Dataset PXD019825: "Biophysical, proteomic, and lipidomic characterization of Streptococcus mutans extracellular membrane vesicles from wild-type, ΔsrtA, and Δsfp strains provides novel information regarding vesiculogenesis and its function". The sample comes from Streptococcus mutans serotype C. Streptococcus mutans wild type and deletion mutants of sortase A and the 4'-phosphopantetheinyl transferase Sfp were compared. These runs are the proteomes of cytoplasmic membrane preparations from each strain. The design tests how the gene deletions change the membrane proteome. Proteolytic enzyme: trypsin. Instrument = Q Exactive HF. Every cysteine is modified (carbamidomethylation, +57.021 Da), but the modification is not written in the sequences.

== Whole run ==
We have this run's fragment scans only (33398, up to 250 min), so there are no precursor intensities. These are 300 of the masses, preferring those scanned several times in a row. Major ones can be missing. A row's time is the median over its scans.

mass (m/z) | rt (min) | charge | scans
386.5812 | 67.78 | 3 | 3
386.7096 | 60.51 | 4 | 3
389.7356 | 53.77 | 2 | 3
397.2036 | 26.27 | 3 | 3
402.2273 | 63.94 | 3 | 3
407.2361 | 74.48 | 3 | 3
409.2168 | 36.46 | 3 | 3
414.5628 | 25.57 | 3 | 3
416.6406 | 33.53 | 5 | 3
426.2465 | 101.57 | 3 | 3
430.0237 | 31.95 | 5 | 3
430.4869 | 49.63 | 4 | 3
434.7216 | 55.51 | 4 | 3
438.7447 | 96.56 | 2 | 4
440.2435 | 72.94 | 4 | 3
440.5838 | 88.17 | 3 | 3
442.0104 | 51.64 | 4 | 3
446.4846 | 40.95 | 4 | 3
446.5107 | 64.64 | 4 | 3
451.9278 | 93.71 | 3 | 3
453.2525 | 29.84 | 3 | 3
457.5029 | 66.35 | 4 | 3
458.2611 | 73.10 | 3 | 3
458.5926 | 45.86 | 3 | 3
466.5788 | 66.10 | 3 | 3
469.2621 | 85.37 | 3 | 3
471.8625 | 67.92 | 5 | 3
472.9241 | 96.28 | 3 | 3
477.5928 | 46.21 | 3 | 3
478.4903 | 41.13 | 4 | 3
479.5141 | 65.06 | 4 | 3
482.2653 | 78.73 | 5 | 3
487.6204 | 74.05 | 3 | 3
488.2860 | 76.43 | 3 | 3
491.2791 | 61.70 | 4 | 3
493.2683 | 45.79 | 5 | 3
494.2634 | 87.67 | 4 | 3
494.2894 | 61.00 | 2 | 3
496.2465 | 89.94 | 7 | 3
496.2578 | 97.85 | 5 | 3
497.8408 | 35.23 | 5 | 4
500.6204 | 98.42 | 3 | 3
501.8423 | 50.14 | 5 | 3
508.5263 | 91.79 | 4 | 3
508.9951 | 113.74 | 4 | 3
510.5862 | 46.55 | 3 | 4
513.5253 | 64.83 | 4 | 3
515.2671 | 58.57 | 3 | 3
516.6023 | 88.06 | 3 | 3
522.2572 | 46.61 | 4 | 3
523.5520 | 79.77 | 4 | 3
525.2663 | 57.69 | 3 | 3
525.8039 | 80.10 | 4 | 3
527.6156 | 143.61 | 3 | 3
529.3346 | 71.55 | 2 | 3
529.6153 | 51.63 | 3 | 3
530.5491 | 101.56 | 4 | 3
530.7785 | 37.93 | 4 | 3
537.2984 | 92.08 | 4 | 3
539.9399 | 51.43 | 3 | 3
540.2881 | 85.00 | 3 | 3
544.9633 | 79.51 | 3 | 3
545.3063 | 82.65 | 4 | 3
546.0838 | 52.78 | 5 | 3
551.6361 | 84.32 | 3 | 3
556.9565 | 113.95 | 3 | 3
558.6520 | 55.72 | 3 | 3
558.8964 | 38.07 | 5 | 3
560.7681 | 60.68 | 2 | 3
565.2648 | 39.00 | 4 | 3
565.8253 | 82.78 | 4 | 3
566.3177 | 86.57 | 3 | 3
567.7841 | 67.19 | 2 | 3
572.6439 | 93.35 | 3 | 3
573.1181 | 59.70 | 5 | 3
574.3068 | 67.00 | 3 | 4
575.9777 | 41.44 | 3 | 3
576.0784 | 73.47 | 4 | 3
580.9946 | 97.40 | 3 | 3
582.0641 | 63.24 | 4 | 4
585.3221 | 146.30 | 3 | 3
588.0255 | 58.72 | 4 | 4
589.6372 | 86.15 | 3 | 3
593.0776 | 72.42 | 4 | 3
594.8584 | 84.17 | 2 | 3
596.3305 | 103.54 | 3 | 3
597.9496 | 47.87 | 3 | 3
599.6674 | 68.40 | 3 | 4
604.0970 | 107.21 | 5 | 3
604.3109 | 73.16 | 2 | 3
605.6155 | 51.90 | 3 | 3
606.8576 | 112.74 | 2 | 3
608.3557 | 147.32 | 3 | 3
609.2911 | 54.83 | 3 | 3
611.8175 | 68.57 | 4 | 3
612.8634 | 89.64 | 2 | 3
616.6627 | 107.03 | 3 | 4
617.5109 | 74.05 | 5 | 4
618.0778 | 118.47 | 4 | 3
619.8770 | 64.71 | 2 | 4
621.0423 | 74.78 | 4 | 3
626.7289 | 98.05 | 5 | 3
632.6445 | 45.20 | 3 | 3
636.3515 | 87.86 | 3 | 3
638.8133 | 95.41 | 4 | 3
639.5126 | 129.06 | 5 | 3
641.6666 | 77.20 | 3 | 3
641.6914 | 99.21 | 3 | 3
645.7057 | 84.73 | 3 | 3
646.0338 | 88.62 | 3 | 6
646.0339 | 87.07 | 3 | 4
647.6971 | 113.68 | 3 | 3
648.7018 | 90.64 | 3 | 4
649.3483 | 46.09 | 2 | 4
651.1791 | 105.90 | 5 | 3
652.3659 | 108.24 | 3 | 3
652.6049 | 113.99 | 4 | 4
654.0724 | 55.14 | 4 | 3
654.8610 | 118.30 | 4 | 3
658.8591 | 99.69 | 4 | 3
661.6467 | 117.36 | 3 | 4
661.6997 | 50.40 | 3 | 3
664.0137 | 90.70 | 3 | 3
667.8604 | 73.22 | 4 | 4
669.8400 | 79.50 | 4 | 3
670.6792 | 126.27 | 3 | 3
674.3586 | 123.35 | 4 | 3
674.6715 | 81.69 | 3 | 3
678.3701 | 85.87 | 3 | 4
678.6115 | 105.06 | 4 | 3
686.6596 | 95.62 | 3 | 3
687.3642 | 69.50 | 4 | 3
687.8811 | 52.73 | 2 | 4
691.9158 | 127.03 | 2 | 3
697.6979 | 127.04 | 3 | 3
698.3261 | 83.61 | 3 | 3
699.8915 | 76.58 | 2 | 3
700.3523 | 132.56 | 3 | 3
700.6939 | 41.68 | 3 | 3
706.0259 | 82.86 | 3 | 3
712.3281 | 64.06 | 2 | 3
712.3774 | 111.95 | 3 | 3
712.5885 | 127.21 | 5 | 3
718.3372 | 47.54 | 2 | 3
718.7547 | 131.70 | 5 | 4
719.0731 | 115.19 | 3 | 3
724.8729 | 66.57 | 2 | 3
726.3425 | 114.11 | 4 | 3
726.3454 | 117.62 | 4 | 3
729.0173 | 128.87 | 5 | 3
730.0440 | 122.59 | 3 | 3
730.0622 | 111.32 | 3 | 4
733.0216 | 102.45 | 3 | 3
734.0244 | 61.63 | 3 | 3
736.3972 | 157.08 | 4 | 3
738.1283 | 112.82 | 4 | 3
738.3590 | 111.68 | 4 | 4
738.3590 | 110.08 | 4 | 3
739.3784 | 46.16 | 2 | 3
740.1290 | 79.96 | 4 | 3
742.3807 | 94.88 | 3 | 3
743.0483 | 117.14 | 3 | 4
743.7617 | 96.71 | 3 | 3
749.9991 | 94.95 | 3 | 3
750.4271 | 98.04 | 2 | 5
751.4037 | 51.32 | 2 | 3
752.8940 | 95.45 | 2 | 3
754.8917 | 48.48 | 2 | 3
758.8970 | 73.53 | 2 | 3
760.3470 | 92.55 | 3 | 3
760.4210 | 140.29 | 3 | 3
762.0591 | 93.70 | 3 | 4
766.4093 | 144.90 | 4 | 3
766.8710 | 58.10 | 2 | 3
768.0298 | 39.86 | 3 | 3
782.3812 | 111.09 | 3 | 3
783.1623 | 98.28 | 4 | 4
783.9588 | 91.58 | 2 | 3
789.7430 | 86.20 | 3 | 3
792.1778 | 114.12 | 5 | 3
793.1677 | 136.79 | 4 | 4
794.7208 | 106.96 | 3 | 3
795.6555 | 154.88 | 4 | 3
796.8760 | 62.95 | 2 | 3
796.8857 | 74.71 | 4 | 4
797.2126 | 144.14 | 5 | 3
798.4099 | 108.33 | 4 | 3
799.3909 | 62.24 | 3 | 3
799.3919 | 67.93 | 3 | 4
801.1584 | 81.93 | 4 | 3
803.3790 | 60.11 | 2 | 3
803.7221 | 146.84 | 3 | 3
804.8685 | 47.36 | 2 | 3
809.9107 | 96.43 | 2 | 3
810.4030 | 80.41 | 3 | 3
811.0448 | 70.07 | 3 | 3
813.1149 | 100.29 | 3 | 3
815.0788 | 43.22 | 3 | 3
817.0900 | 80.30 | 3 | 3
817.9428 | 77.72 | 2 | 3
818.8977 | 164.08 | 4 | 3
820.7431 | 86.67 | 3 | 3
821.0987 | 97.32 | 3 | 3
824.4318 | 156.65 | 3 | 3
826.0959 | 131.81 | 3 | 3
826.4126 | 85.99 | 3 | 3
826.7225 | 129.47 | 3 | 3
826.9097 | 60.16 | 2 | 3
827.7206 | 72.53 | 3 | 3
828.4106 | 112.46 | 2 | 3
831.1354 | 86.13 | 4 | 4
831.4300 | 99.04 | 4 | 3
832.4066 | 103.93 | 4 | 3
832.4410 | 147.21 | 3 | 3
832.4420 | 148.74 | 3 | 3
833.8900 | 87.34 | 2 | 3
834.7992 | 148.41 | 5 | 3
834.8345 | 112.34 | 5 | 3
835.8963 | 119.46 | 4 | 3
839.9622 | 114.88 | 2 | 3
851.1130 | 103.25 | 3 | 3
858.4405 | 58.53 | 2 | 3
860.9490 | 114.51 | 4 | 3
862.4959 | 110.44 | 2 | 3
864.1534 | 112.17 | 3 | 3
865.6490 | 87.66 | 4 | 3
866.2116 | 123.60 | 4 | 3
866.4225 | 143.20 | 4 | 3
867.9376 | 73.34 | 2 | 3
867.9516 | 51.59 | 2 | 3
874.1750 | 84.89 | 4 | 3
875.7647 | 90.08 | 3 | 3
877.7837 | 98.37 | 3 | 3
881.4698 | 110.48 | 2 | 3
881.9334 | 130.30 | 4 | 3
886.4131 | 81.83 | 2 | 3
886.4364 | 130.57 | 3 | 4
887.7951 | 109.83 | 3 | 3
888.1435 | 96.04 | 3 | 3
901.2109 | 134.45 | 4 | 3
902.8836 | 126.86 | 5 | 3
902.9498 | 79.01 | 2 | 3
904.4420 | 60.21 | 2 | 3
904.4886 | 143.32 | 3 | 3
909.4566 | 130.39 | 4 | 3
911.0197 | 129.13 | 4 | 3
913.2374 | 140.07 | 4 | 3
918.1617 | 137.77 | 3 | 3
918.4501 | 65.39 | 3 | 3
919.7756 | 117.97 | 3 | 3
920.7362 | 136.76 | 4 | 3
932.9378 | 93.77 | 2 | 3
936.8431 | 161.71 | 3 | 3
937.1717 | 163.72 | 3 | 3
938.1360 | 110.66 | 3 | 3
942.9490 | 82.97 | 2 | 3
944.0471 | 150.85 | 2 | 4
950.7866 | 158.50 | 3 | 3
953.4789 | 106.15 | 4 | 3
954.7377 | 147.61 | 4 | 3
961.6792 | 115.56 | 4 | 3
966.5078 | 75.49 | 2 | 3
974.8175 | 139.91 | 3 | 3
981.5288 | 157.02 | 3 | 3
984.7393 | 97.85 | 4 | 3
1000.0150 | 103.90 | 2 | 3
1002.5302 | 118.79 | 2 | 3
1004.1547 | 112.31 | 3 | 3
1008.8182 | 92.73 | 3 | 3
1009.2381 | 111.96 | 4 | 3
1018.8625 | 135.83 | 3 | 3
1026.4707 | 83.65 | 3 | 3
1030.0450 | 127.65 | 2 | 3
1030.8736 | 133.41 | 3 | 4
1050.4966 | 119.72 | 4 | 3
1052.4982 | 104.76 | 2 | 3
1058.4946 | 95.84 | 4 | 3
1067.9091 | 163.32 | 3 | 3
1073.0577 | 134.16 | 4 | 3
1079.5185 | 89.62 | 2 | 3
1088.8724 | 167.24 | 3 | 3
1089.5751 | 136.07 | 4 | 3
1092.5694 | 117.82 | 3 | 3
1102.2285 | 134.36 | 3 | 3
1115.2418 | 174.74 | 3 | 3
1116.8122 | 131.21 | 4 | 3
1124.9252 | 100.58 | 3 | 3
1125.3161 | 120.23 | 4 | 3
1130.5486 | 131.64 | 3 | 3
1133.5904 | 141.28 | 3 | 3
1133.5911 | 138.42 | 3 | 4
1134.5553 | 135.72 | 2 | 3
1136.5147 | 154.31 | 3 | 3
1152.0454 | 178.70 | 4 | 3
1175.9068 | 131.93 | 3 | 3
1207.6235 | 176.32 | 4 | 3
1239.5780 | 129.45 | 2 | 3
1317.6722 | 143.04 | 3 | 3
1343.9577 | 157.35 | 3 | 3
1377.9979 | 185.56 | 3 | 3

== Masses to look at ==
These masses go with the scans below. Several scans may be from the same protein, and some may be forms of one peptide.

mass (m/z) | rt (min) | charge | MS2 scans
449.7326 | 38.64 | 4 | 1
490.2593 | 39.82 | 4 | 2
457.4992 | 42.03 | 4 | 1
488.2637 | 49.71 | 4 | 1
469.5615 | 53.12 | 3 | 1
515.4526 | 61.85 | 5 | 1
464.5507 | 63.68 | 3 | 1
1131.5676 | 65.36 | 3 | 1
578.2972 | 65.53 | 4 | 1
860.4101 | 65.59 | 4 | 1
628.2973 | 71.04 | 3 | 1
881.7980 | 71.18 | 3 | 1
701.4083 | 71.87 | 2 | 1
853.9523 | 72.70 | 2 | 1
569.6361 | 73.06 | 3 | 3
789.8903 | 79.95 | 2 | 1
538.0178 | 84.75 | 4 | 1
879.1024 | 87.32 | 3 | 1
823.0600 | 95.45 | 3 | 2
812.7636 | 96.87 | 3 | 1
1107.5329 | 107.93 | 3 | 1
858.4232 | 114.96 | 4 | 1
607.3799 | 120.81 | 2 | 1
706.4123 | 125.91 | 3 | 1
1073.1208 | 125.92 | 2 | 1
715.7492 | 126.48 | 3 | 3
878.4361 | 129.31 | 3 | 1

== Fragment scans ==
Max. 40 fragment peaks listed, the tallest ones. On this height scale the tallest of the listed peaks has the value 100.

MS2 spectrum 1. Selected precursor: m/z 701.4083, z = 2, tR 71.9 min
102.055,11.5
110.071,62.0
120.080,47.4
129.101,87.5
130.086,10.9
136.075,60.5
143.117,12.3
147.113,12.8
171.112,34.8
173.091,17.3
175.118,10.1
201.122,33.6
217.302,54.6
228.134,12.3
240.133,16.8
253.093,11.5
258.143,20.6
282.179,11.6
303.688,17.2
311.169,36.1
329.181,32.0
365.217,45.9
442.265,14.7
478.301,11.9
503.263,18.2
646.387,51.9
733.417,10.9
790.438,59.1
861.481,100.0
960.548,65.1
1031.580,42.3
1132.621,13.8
Peak assignments:
- y(1), 147.113
- y(3), 365.217
- y(4), 478.301
- y(6), 646.387
- y(7), 733.417
- y(8), 790.438
- y(9), 861.481
- y(10), 960.548
- y(11), 1031.580
- y(12), 1132.621
- b(2), 171.112
- b(5), 442.265
- y(1)-H2O, 129.101
- y(1)-NH3, 130.086
- y(2)-NH3, 201.122
- a(2), 143.117
- internal TA, 173.091
- internal VAG, 228.134
- internal GVT-H2O, 240.133
- internal GVT, 258.143
- internal PAI, 282.179
- internal GVTA, 329.181
- immonium F, 120.080
Call: IGVTAVAGSPAIFAK (99%)
From: ABC transporter substrate-binding protein (IGS65_004735, A0AAX1K513)

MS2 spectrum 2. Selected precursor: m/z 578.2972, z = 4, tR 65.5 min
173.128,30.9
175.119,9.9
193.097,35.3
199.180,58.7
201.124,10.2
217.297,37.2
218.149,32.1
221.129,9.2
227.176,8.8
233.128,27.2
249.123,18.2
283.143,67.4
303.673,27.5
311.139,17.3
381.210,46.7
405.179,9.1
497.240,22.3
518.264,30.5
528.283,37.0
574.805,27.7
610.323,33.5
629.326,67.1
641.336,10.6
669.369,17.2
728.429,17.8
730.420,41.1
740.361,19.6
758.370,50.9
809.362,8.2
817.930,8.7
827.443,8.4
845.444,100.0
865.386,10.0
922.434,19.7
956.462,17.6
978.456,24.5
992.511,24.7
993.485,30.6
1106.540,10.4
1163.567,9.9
Peak assignments:
- y(2), 218.149
- y(3), 381.210
- y(4), 528.283
- y(5), 629.326
- y(6), 758.370
- y(8), 978.456
- b(2), 227.176
- b(9)^2, 518.264
- b(10)^2, 574.805
- b(11)^2, 610.323
- y(2)-NH3, 201.124
- y(6)-H2O, 740.361
- a(2), 199.180
- internal TF-CO, 221.129
- internal TF, 249.123
- internal FY-CO, 283.143
- internal FY, 311.139
Call: IIKNDANHELAIGYETFYAK (99%)
From: ABC transporter permease (IGS65_008980, A0AAX1K216)

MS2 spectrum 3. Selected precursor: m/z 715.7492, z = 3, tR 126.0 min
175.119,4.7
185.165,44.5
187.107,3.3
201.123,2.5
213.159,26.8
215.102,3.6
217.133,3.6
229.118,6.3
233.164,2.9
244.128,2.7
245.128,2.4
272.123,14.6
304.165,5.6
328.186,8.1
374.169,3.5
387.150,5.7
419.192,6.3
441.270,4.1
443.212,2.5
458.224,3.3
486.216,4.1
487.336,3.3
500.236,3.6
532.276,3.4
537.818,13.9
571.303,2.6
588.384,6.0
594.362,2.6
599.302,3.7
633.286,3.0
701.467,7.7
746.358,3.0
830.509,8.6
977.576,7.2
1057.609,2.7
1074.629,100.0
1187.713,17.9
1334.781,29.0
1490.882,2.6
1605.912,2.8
Peak assignments:
- y(1), 175.119
- y(4), 487.336
- y(5), 588.384
- y(6), 701.467
- y(7), 830.509
- y(8), 977.576
- y(9), 1074.629
- y(9)^2, 537.818
- y(10), 1187.713
- y(10)^2, 594.362
- y(11), 1334.781
- y(13), 1490.882
- y(14), 1605.912
- b(2), 213.159
- b(4), 441.270
- y(9)-NH3, 1057.609
- a(2), 185.165
- internal DV-CO, 187.107
- internal LD-CO, 201.123
- internal DV, 215.102
- internal PF-CO, 217.133
- internal LD, 229.118
- internal PF, 245.128
- internal VDG, 272.123
- internal GVF, 304.165
- internal VLD, 328.186
- internal PFE, 374.169
- internal DVDG, 387.150
- internal DGVF, 419.192
- internal LDVD, 443.212
Call: IVLDVDGVFLPFELTAIKR (99%)
From: Secreted protein (SMU_1787c, Q8DSJ6)

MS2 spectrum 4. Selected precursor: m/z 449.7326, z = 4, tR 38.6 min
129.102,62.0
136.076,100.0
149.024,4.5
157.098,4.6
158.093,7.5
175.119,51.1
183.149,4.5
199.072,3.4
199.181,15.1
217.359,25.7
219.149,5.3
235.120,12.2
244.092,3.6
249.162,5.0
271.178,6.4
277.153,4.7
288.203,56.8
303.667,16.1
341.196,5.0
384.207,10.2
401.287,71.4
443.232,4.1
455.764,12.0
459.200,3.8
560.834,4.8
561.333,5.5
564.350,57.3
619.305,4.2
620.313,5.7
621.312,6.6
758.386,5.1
Peak assignments:
- y(1), 175.119
- y(2), 288.203
- y(3), 401.287
- y(4), 564.350
- b(3), 384.207
- y(1)-NH3, 158.093
- y(2)-NH3, 271.178
- a(2), 219.149
- internal EN, 244.092
- internal YL-CO, 249.162
- internal YL, 277.153
- immonium Y, 136.076
Call: VFHEKYENNAYLIR (90%)
From: ABC transporter permease (IGS65_008980, A0AAX1K216)

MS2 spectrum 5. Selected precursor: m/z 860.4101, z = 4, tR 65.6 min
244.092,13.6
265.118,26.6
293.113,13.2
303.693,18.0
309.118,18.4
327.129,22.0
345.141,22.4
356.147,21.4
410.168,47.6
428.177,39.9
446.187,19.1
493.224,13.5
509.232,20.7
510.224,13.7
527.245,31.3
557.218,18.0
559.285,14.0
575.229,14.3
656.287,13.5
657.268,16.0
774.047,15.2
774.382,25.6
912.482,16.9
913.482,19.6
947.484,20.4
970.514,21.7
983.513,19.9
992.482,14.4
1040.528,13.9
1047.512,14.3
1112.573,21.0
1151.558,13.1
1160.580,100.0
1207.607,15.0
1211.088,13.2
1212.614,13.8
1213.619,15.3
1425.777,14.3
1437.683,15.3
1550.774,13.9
Peak assignments:
- y(5), 493.224
- y(9), 992.482
- y(11), 1207.607
- y(13), 1437.683
- y(14), 1550.774
- y(17)^2, 947.484
- y(19)^2, 1047.512
- y(21)^2, 1160.580
- y(21)^3, 774.047
- y(22)^2, 1211.088
- b(3), 345.141
- b(4), 446.187
- y(21)-H2O^2, 1151.558
- b(3)-H2O, 327.129
- b(4)-H2O, 428.177
- b(5)-H2O, 527.245
- b(6)-H2O, 656.287
- b(6)-NH3, 657.268
- internal DQ, 244.092
- y(21)^3 isotope, 774.382
Call: ESQTVETDQTPEEATEIIETSKIEEKGSDSK (90%)
From: Secreted protein (SMU_1787c, Q8DSJ6)

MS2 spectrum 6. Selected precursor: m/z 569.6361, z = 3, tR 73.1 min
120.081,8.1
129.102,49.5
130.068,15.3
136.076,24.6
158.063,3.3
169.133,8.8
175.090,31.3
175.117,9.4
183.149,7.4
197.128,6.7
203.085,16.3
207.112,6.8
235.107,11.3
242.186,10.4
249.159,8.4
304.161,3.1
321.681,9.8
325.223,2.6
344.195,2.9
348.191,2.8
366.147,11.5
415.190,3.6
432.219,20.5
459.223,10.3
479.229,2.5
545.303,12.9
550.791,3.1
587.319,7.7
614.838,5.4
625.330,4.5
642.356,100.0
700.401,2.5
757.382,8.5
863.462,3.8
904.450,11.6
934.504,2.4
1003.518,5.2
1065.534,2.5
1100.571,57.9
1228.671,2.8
Peak assignments:
- y(1), 175.117
- y(2), 304.161
- y(3), 432.219
- y(4), 545.303
- y(5), 642.356
- y(5)^2, 321.681
- y(6), 757.382
- y(7), 904.450
- y(8), 1003.518
- y(9), 1100.571
- y(9)^2, 550.791
- y(10), 1228.671
- y(10)^2, 614.838
- b(2), 203.085
- b(3), 366.147
- b(4), 479.229
- b(9), 1065.534
- y(3)-NH3, 415.190
- y(5)-NH3, 625.330
- a(2), 175.090
- internal PV-CO, 169.133
- internal PV, 197.128
- internal AY-CO, 207.112
- internal AY, 235.107
- internal LK, 242.186
- internal KPV, 325.223
- internal PVF, 344.195
- internal AYL, 348.191
- internal PVFD, 459.223
- immonium F, 120.081
- immonium Y, 136.076
Call: MAYLKPVFDPIQER (99%)
From: Membrane protein insertase YidC 2 (yidC2, Q8DSP8)

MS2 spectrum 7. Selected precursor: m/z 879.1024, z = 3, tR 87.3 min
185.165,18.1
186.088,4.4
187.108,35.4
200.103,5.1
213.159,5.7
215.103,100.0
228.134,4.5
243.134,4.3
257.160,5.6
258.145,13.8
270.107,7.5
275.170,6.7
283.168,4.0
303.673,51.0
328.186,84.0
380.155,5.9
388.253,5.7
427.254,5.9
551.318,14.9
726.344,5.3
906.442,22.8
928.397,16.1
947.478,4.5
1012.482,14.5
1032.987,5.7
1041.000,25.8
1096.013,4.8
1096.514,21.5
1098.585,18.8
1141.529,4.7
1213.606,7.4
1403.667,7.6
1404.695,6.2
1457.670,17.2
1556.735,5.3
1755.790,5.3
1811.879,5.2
Peak assignments:
- y(2), 275.170
- y(3), 388.253
- y(4), 551.318
- y(8), 1098.585
- y(9), 1213.606
- y(11), 1457.670
- y(12), 1556.735
- y(15), 1811.879
- y(15)^2, 906.442
- y(17)^2, 1012.482
- y(18)^2, 1041.000
- b(2), 215.103
- b(3), 328.186
- b(4), 427.254
- y(2)-H2O, 257.160
- y(2)-NH3, 258.145
- y(19)-H2O^2, 1096.013
- y(19)-NH3^2, 1096.514
- a(2), 187.108
- internal VL-CO, 185.165
- internal QG, 186.088
- internal VL, 213.159
- internal VQ, 228.134
- internal GPD, 270.107
Call: DVLVQGPDGPTVEDDYRIDYLQK (99%)
From: Beta-glucosidase (bglA, Q9KJ76)

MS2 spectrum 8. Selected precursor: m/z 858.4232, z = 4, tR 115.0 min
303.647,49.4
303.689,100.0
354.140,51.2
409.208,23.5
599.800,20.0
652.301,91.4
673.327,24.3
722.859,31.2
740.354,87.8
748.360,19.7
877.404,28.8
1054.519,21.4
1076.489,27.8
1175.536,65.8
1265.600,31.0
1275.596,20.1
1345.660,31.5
Peak assignments:
- y(9), 1076.489
- y(10), 1175.536
- y(12), 1345.660
- y(12)^2, 673.327
- y(16)^2, 877.404
- b(3), 354.140
- b(6), 652.301
- b(12), 1265.600
- b(7)-NH3, 748.360
Call: [-17.0265]-QNQLNAIAKGDEVVTIGGMYAVVDEVDNDNKK (60%)
From: Secreted protein (SMU_1787c, Q8DSJ6), if the peptide is right

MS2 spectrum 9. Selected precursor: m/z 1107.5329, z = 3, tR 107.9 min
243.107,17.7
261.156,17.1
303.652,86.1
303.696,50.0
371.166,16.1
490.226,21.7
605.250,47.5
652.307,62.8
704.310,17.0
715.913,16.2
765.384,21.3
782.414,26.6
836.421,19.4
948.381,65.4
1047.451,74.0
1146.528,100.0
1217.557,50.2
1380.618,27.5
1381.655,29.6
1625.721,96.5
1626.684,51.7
Peak assignments:
- y(2), 261.156
- y(4), 490.226
- y(5), 605.250
- y(6), 704.310
- y(8), 948.381
- y(9), 1047.451
- y(10), 1146.528
- y(11), 1217.557
- y(12), 1380.618
- y(15), 1625.721
- b(2), 243.107
- b(3), 371.166
- b(6)-H2O, 652.307
- b(7)-H2O, 765.384
- b(8)-H2O, 836.421
Call: QNQLN[+0.9840]AIAKGDEVVTIGGMYAVVDEVDNDNK (55%) / QNQLNAIAKGDEVVTIGGMYAVVDEVDNDNK isolated at M+1 (35%)
From: Secreted protein (SMU_1787c, Q8DSJ6)

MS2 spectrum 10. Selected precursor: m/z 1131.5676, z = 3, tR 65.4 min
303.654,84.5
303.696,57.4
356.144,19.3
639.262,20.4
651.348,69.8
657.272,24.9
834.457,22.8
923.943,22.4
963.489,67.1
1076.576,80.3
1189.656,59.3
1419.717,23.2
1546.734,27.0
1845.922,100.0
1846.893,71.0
Peak assignments:
- y(7), 834.457
- y(8), 963.489
- y(9), 1076.576
- y(10), 1189.656
- y(16), 1845.922
- b(14), 1546.734
- y(11)-NH3^2, 651.348
- internal PEE, 356.144
- internal PEEATE, 657.272
Call: VVTKESQTVETDQTPEEATEIIETSKIEEK isolated at M+1 (60%)
From: Secreted protein (SMU_1787c, Q8DSJ6), if the peptide is right

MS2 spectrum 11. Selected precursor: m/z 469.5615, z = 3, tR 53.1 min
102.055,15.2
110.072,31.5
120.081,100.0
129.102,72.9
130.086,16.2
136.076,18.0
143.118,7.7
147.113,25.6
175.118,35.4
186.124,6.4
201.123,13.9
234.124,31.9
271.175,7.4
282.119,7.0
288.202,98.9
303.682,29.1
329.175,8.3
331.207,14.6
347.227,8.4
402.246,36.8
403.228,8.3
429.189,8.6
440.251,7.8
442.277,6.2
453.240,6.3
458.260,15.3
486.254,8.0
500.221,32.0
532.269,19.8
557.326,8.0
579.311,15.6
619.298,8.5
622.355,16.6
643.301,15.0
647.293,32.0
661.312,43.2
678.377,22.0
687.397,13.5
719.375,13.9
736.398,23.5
Peak assignments:
- y(1), 175.118
- y(2), 288.202
- y(3), 403.228
- y(4), 532.269
- y(5), 661.312
- b(3), 282.119
- b(4), 429.189
- b(5), 500.221
- b(6), 647.293
- y(2)-NH3, 271.175
- y(5)-H2O, 643.301
- a(6), 619.298
- immonium E, 102.055
- immonium H, 110.072
- immonium F, 120.081
Call: SGHFAFVEEDIR (99%)
From: Deoxyribose-phosphate aldolase (deoC, Q8DU34)
Probable second peptide in the scan: VKIDTINFQTVK (3+, m/z 469.27): y(1) 147.113, y(3) 347.227, b(5) 557.326, y(5) 622.355, y(6) 736.398

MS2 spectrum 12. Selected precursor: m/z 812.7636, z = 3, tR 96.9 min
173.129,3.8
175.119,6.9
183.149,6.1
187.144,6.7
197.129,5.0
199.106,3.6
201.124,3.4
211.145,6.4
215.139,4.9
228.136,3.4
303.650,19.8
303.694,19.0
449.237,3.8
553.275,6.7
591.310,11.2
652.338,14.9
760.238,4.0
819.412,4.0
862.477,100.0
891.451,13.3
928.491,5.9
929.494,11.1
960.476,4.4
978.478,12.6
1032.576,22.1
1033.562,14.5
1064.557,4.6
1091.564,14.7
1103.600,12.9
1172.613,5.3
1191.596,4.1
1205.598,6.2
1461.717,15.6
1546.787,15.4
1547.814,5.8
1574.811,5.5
Peak assignments:
- y(1), 175.119
- y(5), 553.275
- y(6), 652.338
- y(8), 862.477
- y(10), 1032.576
- y(11), 1103.600
- b(2), 215.139
- b(7), 891.451
- b(8), 978.478
- b(9), 1091.564
- b(10), 1205.598
- b(13), 1461.717
- b(14), 1574.811
- b(2)-H2O, 197.129
- b(8)-H2O, 960.476
- a(2), 187.144
- internal IP-CO, 183.149
- internal SL, 201.124
- internal IP, 211.145
Call: TIYRDLESLNQAGIPIVSYAGR (99%)
From: YafY family transcriptional regulator (IGS65_000350, A0AAX1K2P7)

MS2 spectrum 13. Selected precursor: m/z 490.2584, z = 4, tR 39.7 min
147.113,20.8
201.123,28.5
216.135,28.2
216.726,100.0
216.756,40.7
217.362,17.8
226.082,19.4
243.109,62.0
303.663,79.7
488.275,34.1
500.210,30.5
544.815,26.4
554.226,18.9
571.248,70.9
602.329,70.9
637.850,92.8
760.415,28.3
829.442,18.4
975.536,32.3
Peak assignments:
- y(1), 147.113
- y(6), 760.415
- y(8), 975.536
- y(8)^2, 488.275
- y(9)^2, 544.815
- y(10)^2, 602.329
- y(11)^2, 637.850
- b(2), 243.109
- b(4), 500.210
- b(5), 571.248
- b(2)-NH3, 226.082
- b(5)-NH3, 554.226
- internal IS, 201.123
- internal SK, 216.135
Call: NQEQALADISKKEENLK (99%)
From: ABC transporter permease (IGS65_008980, A0AAX1K216)

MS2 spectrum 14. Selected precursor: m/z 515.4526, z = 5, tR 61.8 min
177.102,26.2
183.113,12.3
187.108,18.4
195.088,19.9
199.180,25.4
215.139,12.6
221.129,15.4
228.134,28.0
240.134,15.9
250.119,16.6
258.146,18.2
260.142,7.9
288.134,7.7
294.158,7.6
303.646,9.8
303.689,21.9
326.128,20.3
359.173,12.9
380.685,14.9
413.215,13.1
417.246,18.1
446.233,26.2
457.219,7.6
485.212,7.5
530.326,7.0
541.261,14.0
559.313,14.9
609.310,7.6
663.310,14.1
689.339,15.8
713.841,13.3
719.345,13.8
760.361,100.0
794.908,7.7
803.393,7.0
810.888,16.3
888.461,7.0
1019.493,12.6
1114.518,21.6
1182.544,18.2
Peak assignments:
- y(3), 413.215
- y(5), 663.310
- y(6), 760.361
- y(6)^2, 380.685
- y(7), 888.461
- y(8), 1019.493
- y(9), 1182.544
- y(11)^2, 713.841
- y(13)^2, 810.888
- b(3), 228.134
- y(2)-H2O, 258.146
- internal VGH, 294.158
- internal GHM, 326.128
- internal YVGH, 457.219
- internal PSYH, 485.212
Call: VAGFTTNYVGHMIYMKPSYHEK (90%)
From: ABC transporter permease (IGS65_008980, A0AAX1K216)

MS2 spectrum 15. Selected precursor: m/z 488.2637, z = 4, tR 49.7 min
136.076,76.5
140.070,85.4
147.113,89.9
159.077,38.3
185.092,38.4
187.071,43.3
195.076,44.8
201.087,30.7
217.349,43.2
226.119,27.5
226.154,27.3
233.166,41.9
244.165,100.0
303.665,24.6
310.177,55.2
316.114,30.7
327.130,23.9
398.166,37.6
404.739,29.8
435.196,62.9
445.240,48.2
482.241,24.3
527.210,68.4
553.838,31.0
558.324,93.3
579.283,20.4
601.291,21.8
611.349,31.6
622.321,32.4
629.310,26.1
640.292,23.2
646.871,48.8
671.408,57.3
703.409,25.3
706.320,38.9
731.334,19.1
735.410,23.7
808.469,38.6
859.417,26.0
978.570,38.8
Peak assignments:
- y(1), 147.113
- y(2), 244.165
- y(4), 445.240
- y(5), 558.324
- y(6), 671.408
- y(7), 808.469
- y(7)^2, 404.739
- y(9), 978.570
- y(10)^2, 553.838
- y(11)^2, 611.349
- y(12)^2, 646.871
- y(13)^2, 703.409
- y(2)-H2O, 226.154
- b(3)-H2O, 327.130
- b(4)-H2O, 398.166
- b(5)-H2O, 527.210
- b(6)-H2O, 640.292
- internal DA-CO, 159.077
- internal DA, 187.071
- internal AE, 201.087
- internal DAE, 316.114
Call: QTDAELADKGIHIISNPK (99%)
From: ABC transporter permease (IGS65_008980, A0AAX1K216)

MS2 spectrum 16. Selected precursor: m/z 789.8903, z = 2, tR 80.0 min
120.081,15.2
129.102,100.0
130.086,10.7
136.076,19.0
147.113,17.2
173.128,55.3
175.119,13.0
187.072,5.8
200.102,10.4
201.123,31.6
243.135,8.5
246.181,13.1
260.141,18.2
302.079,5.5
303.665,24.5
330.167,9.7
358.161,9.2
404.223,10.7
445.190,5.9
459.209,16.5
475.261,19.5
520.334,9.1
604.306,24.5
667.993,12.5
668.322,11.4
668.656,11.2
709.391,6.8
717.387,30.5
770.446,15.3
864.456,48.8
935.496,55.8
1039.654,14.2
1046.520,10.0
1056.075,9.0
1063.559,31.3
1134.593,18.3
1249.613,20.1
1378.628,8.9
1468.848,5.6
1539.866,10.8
Peak assignments:
- y(1), 175.119
- y(4), 404.223
- y(5), 475.261
- y(6), 604.306
- y(7), 717.387
- y(8), 864.456
- y(9), 935.496
- y(10), 1063.559
- y(11), 1134.593
- y(12), 1249.613
- b(2), 201.123
- b(3), 330.167
- b(4), 445.190
- y(10)-NH3, 1046.520
- a(2), 173.128
- internal DA, 187.072
- internal AQ, 200.102
- internal LE, 243.135
- internal LED, 358.161
- immonium F, 120.081
Call: SLEDAQAFIEAGATR (99%)
From: Deoxyribose-phosphate aldolase (deoC, Q8DU34)

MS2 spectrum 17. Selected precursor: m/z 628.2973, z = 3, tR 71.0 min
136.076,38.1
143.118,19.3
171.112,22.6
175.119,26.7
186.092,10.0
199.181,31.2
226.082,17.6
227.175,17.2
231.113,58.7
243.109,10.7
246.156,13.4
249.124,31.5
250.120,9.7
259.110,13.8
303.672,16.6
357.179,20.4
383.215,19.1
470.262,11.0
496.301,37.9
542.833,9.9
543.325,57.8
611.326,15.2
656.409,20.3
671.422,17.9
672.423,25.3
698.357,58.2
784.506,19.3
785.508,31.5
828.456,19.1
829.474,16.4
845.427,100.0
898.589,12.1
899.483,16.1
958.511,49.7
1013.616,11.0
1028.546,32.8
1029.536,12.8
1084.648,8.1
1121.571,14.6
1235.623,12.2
Peak assignments:
- y(1), 175.119
- y(2), 246.156
- y(3), 383.215
- y(4), 496.301
- y(5), 611.326
- y(6), 698.357
- y(7), 845.427
- y(8), 958.511
- y(9), 1121.571
- y(10), 1235.623
- b(2)-H2O, 259.110
- a(2), 249.124
- internal NQ, 243.109
- immonium Y, 136.076
Call: EFENQNYLFSDLHAR (99%)
From: Beta-glucosidase (bglA, Q9KJ76)

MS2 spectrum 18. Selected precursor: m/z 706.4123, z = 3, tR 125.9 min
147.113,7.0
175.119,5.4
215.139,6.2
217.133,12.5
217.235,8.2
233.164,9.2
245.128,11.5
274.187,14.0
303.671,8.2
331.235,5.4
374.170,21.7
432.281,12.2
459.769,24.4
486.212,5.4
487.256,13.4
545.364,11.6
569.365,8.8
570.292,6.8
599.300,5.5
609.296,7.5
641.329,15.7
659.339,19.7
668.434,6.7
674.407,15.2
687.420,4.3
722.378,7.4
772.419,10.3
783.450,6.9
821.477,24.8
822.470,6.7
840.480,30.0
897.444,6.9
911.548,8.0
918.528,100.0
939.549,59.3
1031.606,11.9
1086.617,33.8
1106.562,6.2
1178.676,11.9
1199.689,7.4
Peak assignments:
- y(1), 147.113
- y(3), 331.235
- y(4), 432.281
- y(5), 545.364
- y(6), 674.407
- y(7), 821.477
- y(8), 918.528
- y(8)^2, 459.769
- y(9), 1031.606
- y(10), 1178.676
- b(5), 569.365
- b(6), 668.434
- b(7), 783.450
- b(8), 840.480
- b(9), 939.549
- b(10), 1086.617
- b(11), 1199.689
- b(8)-H2O, 822.470
- a(9), 911.548
- internal LT, 215.139
- internal PF-CO, 217.133
- internal PF, 245.128
- internal PFE, 374.170
- internal LPFE, 487.256
- internal PFELTA, 659.339
Call: KIVLDVDGVFLPFELTAIK (99%)
From: Secreted protein (SMU_1787c, Q8DSJ6)

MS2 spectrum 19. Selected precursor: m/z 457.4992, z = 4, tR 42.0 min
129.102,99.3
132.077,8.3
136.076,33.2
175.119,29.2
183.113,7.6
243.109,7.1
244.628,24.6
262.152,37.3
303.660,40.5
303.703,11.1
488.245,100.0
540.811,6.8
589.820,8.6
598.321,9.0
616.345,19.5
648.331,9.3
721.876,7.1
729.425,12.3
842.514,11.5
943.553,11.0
Peak assignments:
- y(1), 175.119
- y(2), 262.152
- y(4), 488.245
- y(4)^2, 244.628
- y(5), 616.345
- y(6), 729.425
- y(7), 842.514
- y(8), 943.553
- y(9)^2, 540.811
- y(10)^2, 598.321
- y(10)-NH3^2, 589.820
- internal NQ, 243.109
- immonium Y, 136.076
Call: INQYIDHTLLKPESR (99%)
From: Deoxyribose-phosphate aldolase (deoC, Q8DU34)

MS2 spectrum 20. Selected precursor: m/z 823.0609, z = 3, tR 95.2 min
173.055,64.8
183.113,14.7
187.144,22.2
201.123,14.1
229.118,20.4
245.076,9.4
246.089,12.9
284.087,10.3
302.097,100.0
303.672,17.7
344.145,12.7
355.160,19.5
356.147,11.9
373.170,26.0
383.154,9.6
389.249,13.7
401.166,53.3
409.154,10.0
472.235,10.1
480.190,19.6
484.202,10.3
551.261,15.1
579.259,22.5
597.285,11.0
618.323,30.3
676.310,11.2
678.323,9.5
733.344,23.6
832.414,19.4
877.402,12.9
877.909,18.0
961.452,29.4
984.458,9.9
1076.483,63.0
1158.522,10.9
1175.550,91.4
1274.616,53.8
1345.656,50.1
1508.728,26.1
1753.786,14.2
Peak assignments:
- y(3), 389.249
- y(5), 618.323
- y(6), 733.344
- y(7), 832.414
- y(8), 961.452
- y(9), 1076.483
- y(10), 1175.550
- y(11), 1274.616
- y(12), 1345.656
- y(13), 1508.728
- y(16), 1753.786
- y(16)^2, 877.402
- y(18)^2, 984.458
- b(2), 173.055
- b(3), 302.097
- b(4), 401.166
- y(10)-NH3, 1158.522
- b(3)-H2O, 284.087
- b(4)-H2O, 383.154
- a(4), 373.170
- internal VT-H2O, 183.113
- internal VT, 201.123
- internal EV, 229.118
- internal DE, 245.076
- internal GGM, 246.089
- internal DEV, 344.145
- internal GGMY, 409.154
- y(16)^2 isotope, 877.909
Call: GDEVVTIGGMYAVVDEVDNDNKK (99%)
From: Secreted protein (SMU_1787c, Q8DSJ6)

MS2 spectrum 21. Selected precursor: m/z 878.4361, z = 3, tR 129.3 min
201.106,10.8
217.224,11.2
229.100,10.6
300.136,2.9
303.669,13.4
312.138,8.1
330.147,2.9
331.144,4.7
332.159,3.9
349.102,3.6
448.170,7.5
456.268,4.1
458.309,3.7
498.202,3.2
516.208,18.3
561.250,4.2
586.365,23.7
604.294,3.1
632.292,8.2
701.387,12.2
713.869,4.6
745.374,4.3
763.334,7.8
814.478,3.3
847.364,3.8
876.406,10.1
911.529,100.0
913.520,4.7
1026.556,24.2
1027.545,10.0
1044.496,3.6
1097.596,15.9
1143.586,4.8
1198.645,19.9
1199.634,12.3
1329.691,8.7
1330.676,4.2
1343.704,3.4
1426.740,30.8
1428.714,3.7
Peak assignments:
- y(4), 458.309
- y(5), 586.365
- y(6), 701.387
- y(7), 814.478
- y(8), 911.529
- y(8)^2, 456.268
- y(9), 1026.556
- y(10), 1097.596
- y(11), 1198.645
- y(12), 1329.691
- y(13), 1426.740
- y(13)^2, 713.869
- b(3), 331.144
- b(5), 561.250
- b(7), 745.374
- b(8), 876.406
- b(10), 1044.496
- y(21)-NH3^2, 1143.586
- internal MP-CO, 201.106
- internal MP, 229.100
- internal AMP, 300.136
- internal PMT-H2O, 312.138
- internal PMT, 330.147
- internal PAY, 332.159
- internal GCM, 349.102
- internal GCMV, 448.170
- internal PMTAD, 516.208
Call: IGCMVLAMPAYPMTADPLDQLAVR (99%)
From: Beta-glucosidase (bglA, Q9KJ76)

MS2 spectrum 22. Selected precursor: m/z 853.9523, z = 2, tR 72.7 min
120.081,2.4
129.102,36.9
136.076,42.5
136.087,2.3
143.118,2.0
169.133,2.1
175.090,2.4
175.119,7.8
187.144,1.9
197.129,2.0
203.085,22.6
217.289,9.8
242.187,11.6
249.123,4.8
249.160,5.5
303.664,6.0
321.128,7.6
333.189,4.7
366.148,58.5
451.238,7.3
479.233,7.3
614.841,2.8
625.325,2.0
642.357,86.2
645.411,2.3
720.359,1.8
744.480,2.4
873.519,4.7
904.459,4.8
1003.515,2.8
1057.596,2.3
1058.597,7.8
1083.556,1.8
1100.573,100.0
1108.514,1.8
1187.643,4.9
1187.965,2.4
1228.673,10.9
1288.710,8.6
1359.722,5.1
Same neutral mass as scan 6, in a different charge state and at about the same time. The peaks in common include scan 6's b(4), y(1), y(5), y(7), y(8), y(9), y(10) and y(10)^2.
Peak assignments:
- y(1), 175.119
- y(5), 642.357
- y(7), 904.459
- y(8), 1003.515
- y(9), 1100.573
- y(10), 1228.673
- y(10)^2, 614.841
- b(2), 203.085
- b(3), 366.148
- b(4), 479.233
- y(5)-NH3, 625.325
- y(9)-NH3, 1083.556
- a(2), 175.090
- a(4), 451.238
- internal PV-CO, 169.133
- internal PV, 197.129
- internal LK, 242.187
- immonium F, 120.081
- immonium Y, 136.076
Call: MAYLKPVFDPIQER (99%)
From: Membrane protein insertase YidC 2 (yidC2, Q8DSP8)

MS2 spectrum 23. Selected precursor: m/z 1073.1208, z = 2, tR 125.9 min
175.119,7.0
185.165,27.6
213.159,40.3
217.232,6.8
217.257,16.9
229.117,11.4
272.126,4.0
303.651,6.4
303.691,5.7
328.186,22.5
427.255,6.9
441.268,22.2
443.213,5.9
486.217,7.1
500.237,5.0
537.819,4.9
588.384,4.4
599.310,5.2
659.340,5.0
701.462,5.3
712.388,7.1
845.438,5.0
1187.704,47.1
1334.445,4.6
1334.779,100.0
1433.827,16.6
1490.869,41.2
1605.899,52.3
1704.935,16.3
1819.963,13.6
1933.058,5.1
Same neutral mass as scan 3, at another charge and at about the same time. Shared peaks include that scan's y(1), y(5), y(6), y(9)^2, y(10), y(11), y(13) and y(14).
Peak assignments:
- y(1), 175.119
- y(5), 588.384
- y(6), 701.462
- y(9)^2, 537.819
- y(10), 1187.704
- y(11), 1334.779
- y(12), 1433.827
- y(13), 1490.869
- y(14), 1605.899
- y(15), 1704.935
- y(16), 1819.963
- y(17), 1933.058
- b(2), 213.159
- b(4), 441.268
- b(7), 712.388
- a(2), 185.165
- internal LD, 229.117
- internal VLD, 328.186
- internal VLDV, 427.255
- internal LDVD, 443.213
- internal PFELTA, 659.340
Call: IVLDVDGVFLPFELTAIKR (99%)
From: Secreted protein (SMU_1787c, Q8DSJ6)

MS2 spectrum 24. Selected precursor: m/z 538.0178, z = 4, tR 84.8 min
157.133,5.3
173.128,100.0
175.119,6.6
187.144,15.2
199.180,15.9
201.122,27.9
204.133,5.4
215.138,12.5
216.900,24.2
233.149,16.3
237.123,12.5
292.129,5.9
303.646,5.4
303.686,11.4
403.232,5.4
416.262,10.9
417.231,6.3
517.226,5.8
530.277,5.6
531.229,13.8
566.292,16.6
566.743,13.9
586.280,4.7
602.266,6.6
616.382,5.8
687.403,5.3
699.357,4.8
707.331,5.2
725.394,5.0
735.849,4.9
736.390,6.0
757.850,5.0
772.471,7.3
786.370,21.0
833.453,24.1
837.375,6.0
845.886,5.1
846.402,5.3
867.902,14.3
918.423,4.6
Peak assignments:
- y(1), 175.119
- y(3), 403.232
- b(5), 566.292
- b(13)^2, 735.849
- a(2), 237.123
Call: TYTSLQSPADKDYLYDIR (60%)
From: Lipid II isoglutaminyl synthase (glutamine-hydrolyzing) subunit GatD (gatD, A0AAX1K316), if the peptide is right

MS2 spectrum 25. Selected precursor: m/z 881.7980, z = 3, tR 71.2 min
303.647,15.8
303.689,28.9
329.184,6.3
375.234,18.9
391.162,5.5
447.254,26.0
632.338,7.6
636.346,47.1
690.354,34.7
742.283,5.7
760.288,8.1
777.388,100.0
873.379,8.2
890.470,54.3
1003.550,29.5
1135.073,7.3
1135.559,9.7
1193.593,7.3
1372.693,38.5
Peak assignments: none made
Call: not identified

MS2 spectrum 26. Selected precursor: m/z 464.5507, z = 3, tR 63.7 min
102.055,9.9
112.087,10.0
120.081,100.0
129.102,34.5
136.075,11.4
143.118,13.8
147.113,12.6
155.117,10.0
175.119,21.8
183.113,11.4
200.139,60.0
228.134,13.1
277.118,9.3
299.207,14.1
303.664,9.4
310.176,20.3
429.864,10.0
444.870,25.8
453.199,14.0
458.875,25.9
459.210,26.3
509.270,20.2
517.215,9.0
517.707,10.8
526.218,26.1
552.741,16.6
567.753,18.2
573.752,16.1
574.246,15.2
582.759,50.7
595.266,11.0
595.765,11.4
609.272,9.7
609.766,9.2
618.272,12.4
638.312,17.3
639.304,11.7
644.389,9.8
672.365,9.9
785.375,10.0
Peak assignments: none made
Call: unknown

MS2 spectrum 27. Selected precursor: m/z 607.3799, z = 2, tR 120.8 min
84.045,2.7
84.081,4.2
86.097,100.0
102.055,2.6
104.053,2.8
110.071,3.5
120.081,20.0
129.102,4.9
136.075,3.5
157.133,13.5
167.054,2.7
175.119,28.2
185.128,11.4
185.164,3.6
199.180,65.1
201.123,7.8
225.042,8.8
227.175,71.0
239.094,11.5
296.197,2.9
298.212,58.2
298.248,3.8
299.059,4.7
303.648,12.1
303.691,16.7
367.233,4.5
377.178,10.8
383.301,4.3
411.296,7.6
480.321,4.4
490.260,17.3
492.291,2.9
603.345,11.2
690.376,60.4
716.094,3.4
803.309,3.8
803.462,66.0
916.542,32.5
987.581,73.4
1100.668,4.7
Peak assignments:
- y(1), 175.119
- y(3), 377.178
- y(4), 490.260
- y(5), 603.345
- y(6), 690.376
- y(7), 803.462
- y(8), 916.542
- y(9), 987.581
- y(10), 1100.668
- b(2), 227.175
- b(3), 298.212
- b(4), 411.296
- a(2), 199.180
- a(4), 383.301
- internal LA-CO, 157.133
- internal LA, 185.128
- internal LS, 201.123
- immonium L/I, 86.097
Call: LLAILSLLSDR (99%)
From: YafY family transcriptional regulator (IGS65_000350, A0AAX1K2P7)

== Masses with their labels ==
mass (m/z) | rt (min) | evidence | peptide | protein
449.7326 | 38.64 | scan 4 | VFHEKYENNAYLIR | ABC transporter permease (A0AAX1K216)
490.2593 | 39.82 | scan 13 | NQEQALADISKKEENLK | ABC transporter permease (A0AAX1K216)
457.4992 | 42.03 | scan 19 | INQYIDHTLLKPESR | deoC
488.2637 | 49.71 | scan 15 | QTDAELADKGIHIISNPK | ABC transporter permease (A0AAX1K216)
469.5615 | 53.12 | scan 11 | SGHFAFVEEDIR | deoC
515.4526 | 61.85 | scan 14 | VAGFTTNYVGHMIYMKPSYHEK | ABC transporter permease (A0AAX1K216)
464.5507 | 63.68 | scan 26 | no label | -
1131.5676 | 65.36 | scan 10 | VVTKESQTVETDQTPEEATEIIETSKIEEK isolated at M+1 (uncertain) | Secreted protein (Q8DSJ6), if the peptide is right
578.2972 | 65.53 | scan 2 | IIKNDANHELAIGYETFYAK | ABC transporter permease (A0AAX1K216)
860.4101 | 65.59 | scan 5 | ESQTVETDQTPEEATEIIETSKIEEKGSDSK | Secreted protein (Q8DSJ6)
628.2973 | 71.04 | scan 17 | EFENQNYLFSDLHAR | bglA
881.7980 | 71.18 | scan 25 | no label | -
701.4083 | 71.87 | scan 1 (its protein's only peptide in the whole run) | IGVTAVAGSPAIFAK | ABC transporter substrate-binding protein (A0AAX1K513) (rests on one peptide)
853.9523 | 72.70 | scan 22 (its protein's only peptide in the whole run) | MAYLKPVFDPIQER | yidC2 (rests on one peptide)
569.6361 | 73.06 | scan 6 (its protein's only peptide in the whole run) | MAYLKPVFDPIQER | yidC2 (rests on one peptide)
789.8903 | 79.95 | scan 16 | SLEDAQAFIEAGATR | deoC
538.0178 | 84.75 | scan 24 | TYTSLQSPADKDYLYDIR (uncertain) | gatD, if the peptide is right
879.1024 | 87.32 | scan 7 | DVLVQGPDGPTVEDDYRIDYLQK | bglA
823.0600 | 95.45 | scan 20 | GDEVVTIGGMYAVVDEVDNDNKK | Secreted protein (Q8DSJ6)
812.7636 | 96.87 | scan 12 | TIYRDLESLNQAGIPIVSYAGR | YafY family transcriptional regulator (A0AAX1K2P7)
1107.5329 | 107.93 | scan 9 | QNQLN[+0.9840]AIAKGDEVVTIGGMYAVVDEVDNDNK (uncertain) | Secreted protein (Q8DSJ6)
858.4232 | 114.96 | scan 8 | [-17.0265]-QNQLNAIAKGDEVVTIGGMYAVVDEVDNDNKK (uncertain) | Secreted protein (Q8DSJ6), if the peptide is right
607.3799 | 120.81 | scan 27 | LLAILSLLSDR | YafY family transcriptional regulator (A0AAX1K2P7)
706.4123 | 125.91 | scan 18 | KIVLDVDGVFLPFELTAIK | Secreted protein (Q8DSJ6)
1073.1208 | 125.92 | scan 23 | IVLDVDGVFLPFELTAIKR | Secreted protein (Q8DSJ6)
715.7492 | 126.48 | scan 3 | IVLDVDGVFLPFELTAIKR | Secreted protein (Q8DSJ6)
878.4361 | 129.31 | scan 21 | IGCMVLAMPAYPMTADPLDQLAVR | bglA

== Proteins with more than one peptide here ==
- Scans 2, 4, 13, 14 and 15: 5 peptides of ABC transporter permease (IGS65_008980, A0AAX1K216). These scans cover residues 89-106, 235-251, 579-598 and 663-698 of its 870 residues.
- Scans 3, 5, 9, 18, 20 and 23: 5 peptides of Secreted protein (SMU_1787c, Q8DSJ6). These scans cover residues 31-81 and 86-116 of its 127 residues. Scans 8 and 10 may belong here too.
- Scans 7, 17 and 21: 3 peptides of Beta-glucosidase (bglA, Q9KJ76). These scans cover residues 233-271 and 380-402 of its 479 residues.
- Scans 11, 16 and 19: 3 peptides of Deoxyribose-phosphate aldolase (deoC, Q8DU34). These scans cover residues 3-17, 99-110 and 187-201 of its 220 residues.
- Scans 12 and 27: 2 peptides of YafY family transcriptional regulator (IGS65_000350, A0AAX1K2P7). These scans cover residues 6-16 and 34-55 of its 307 residues.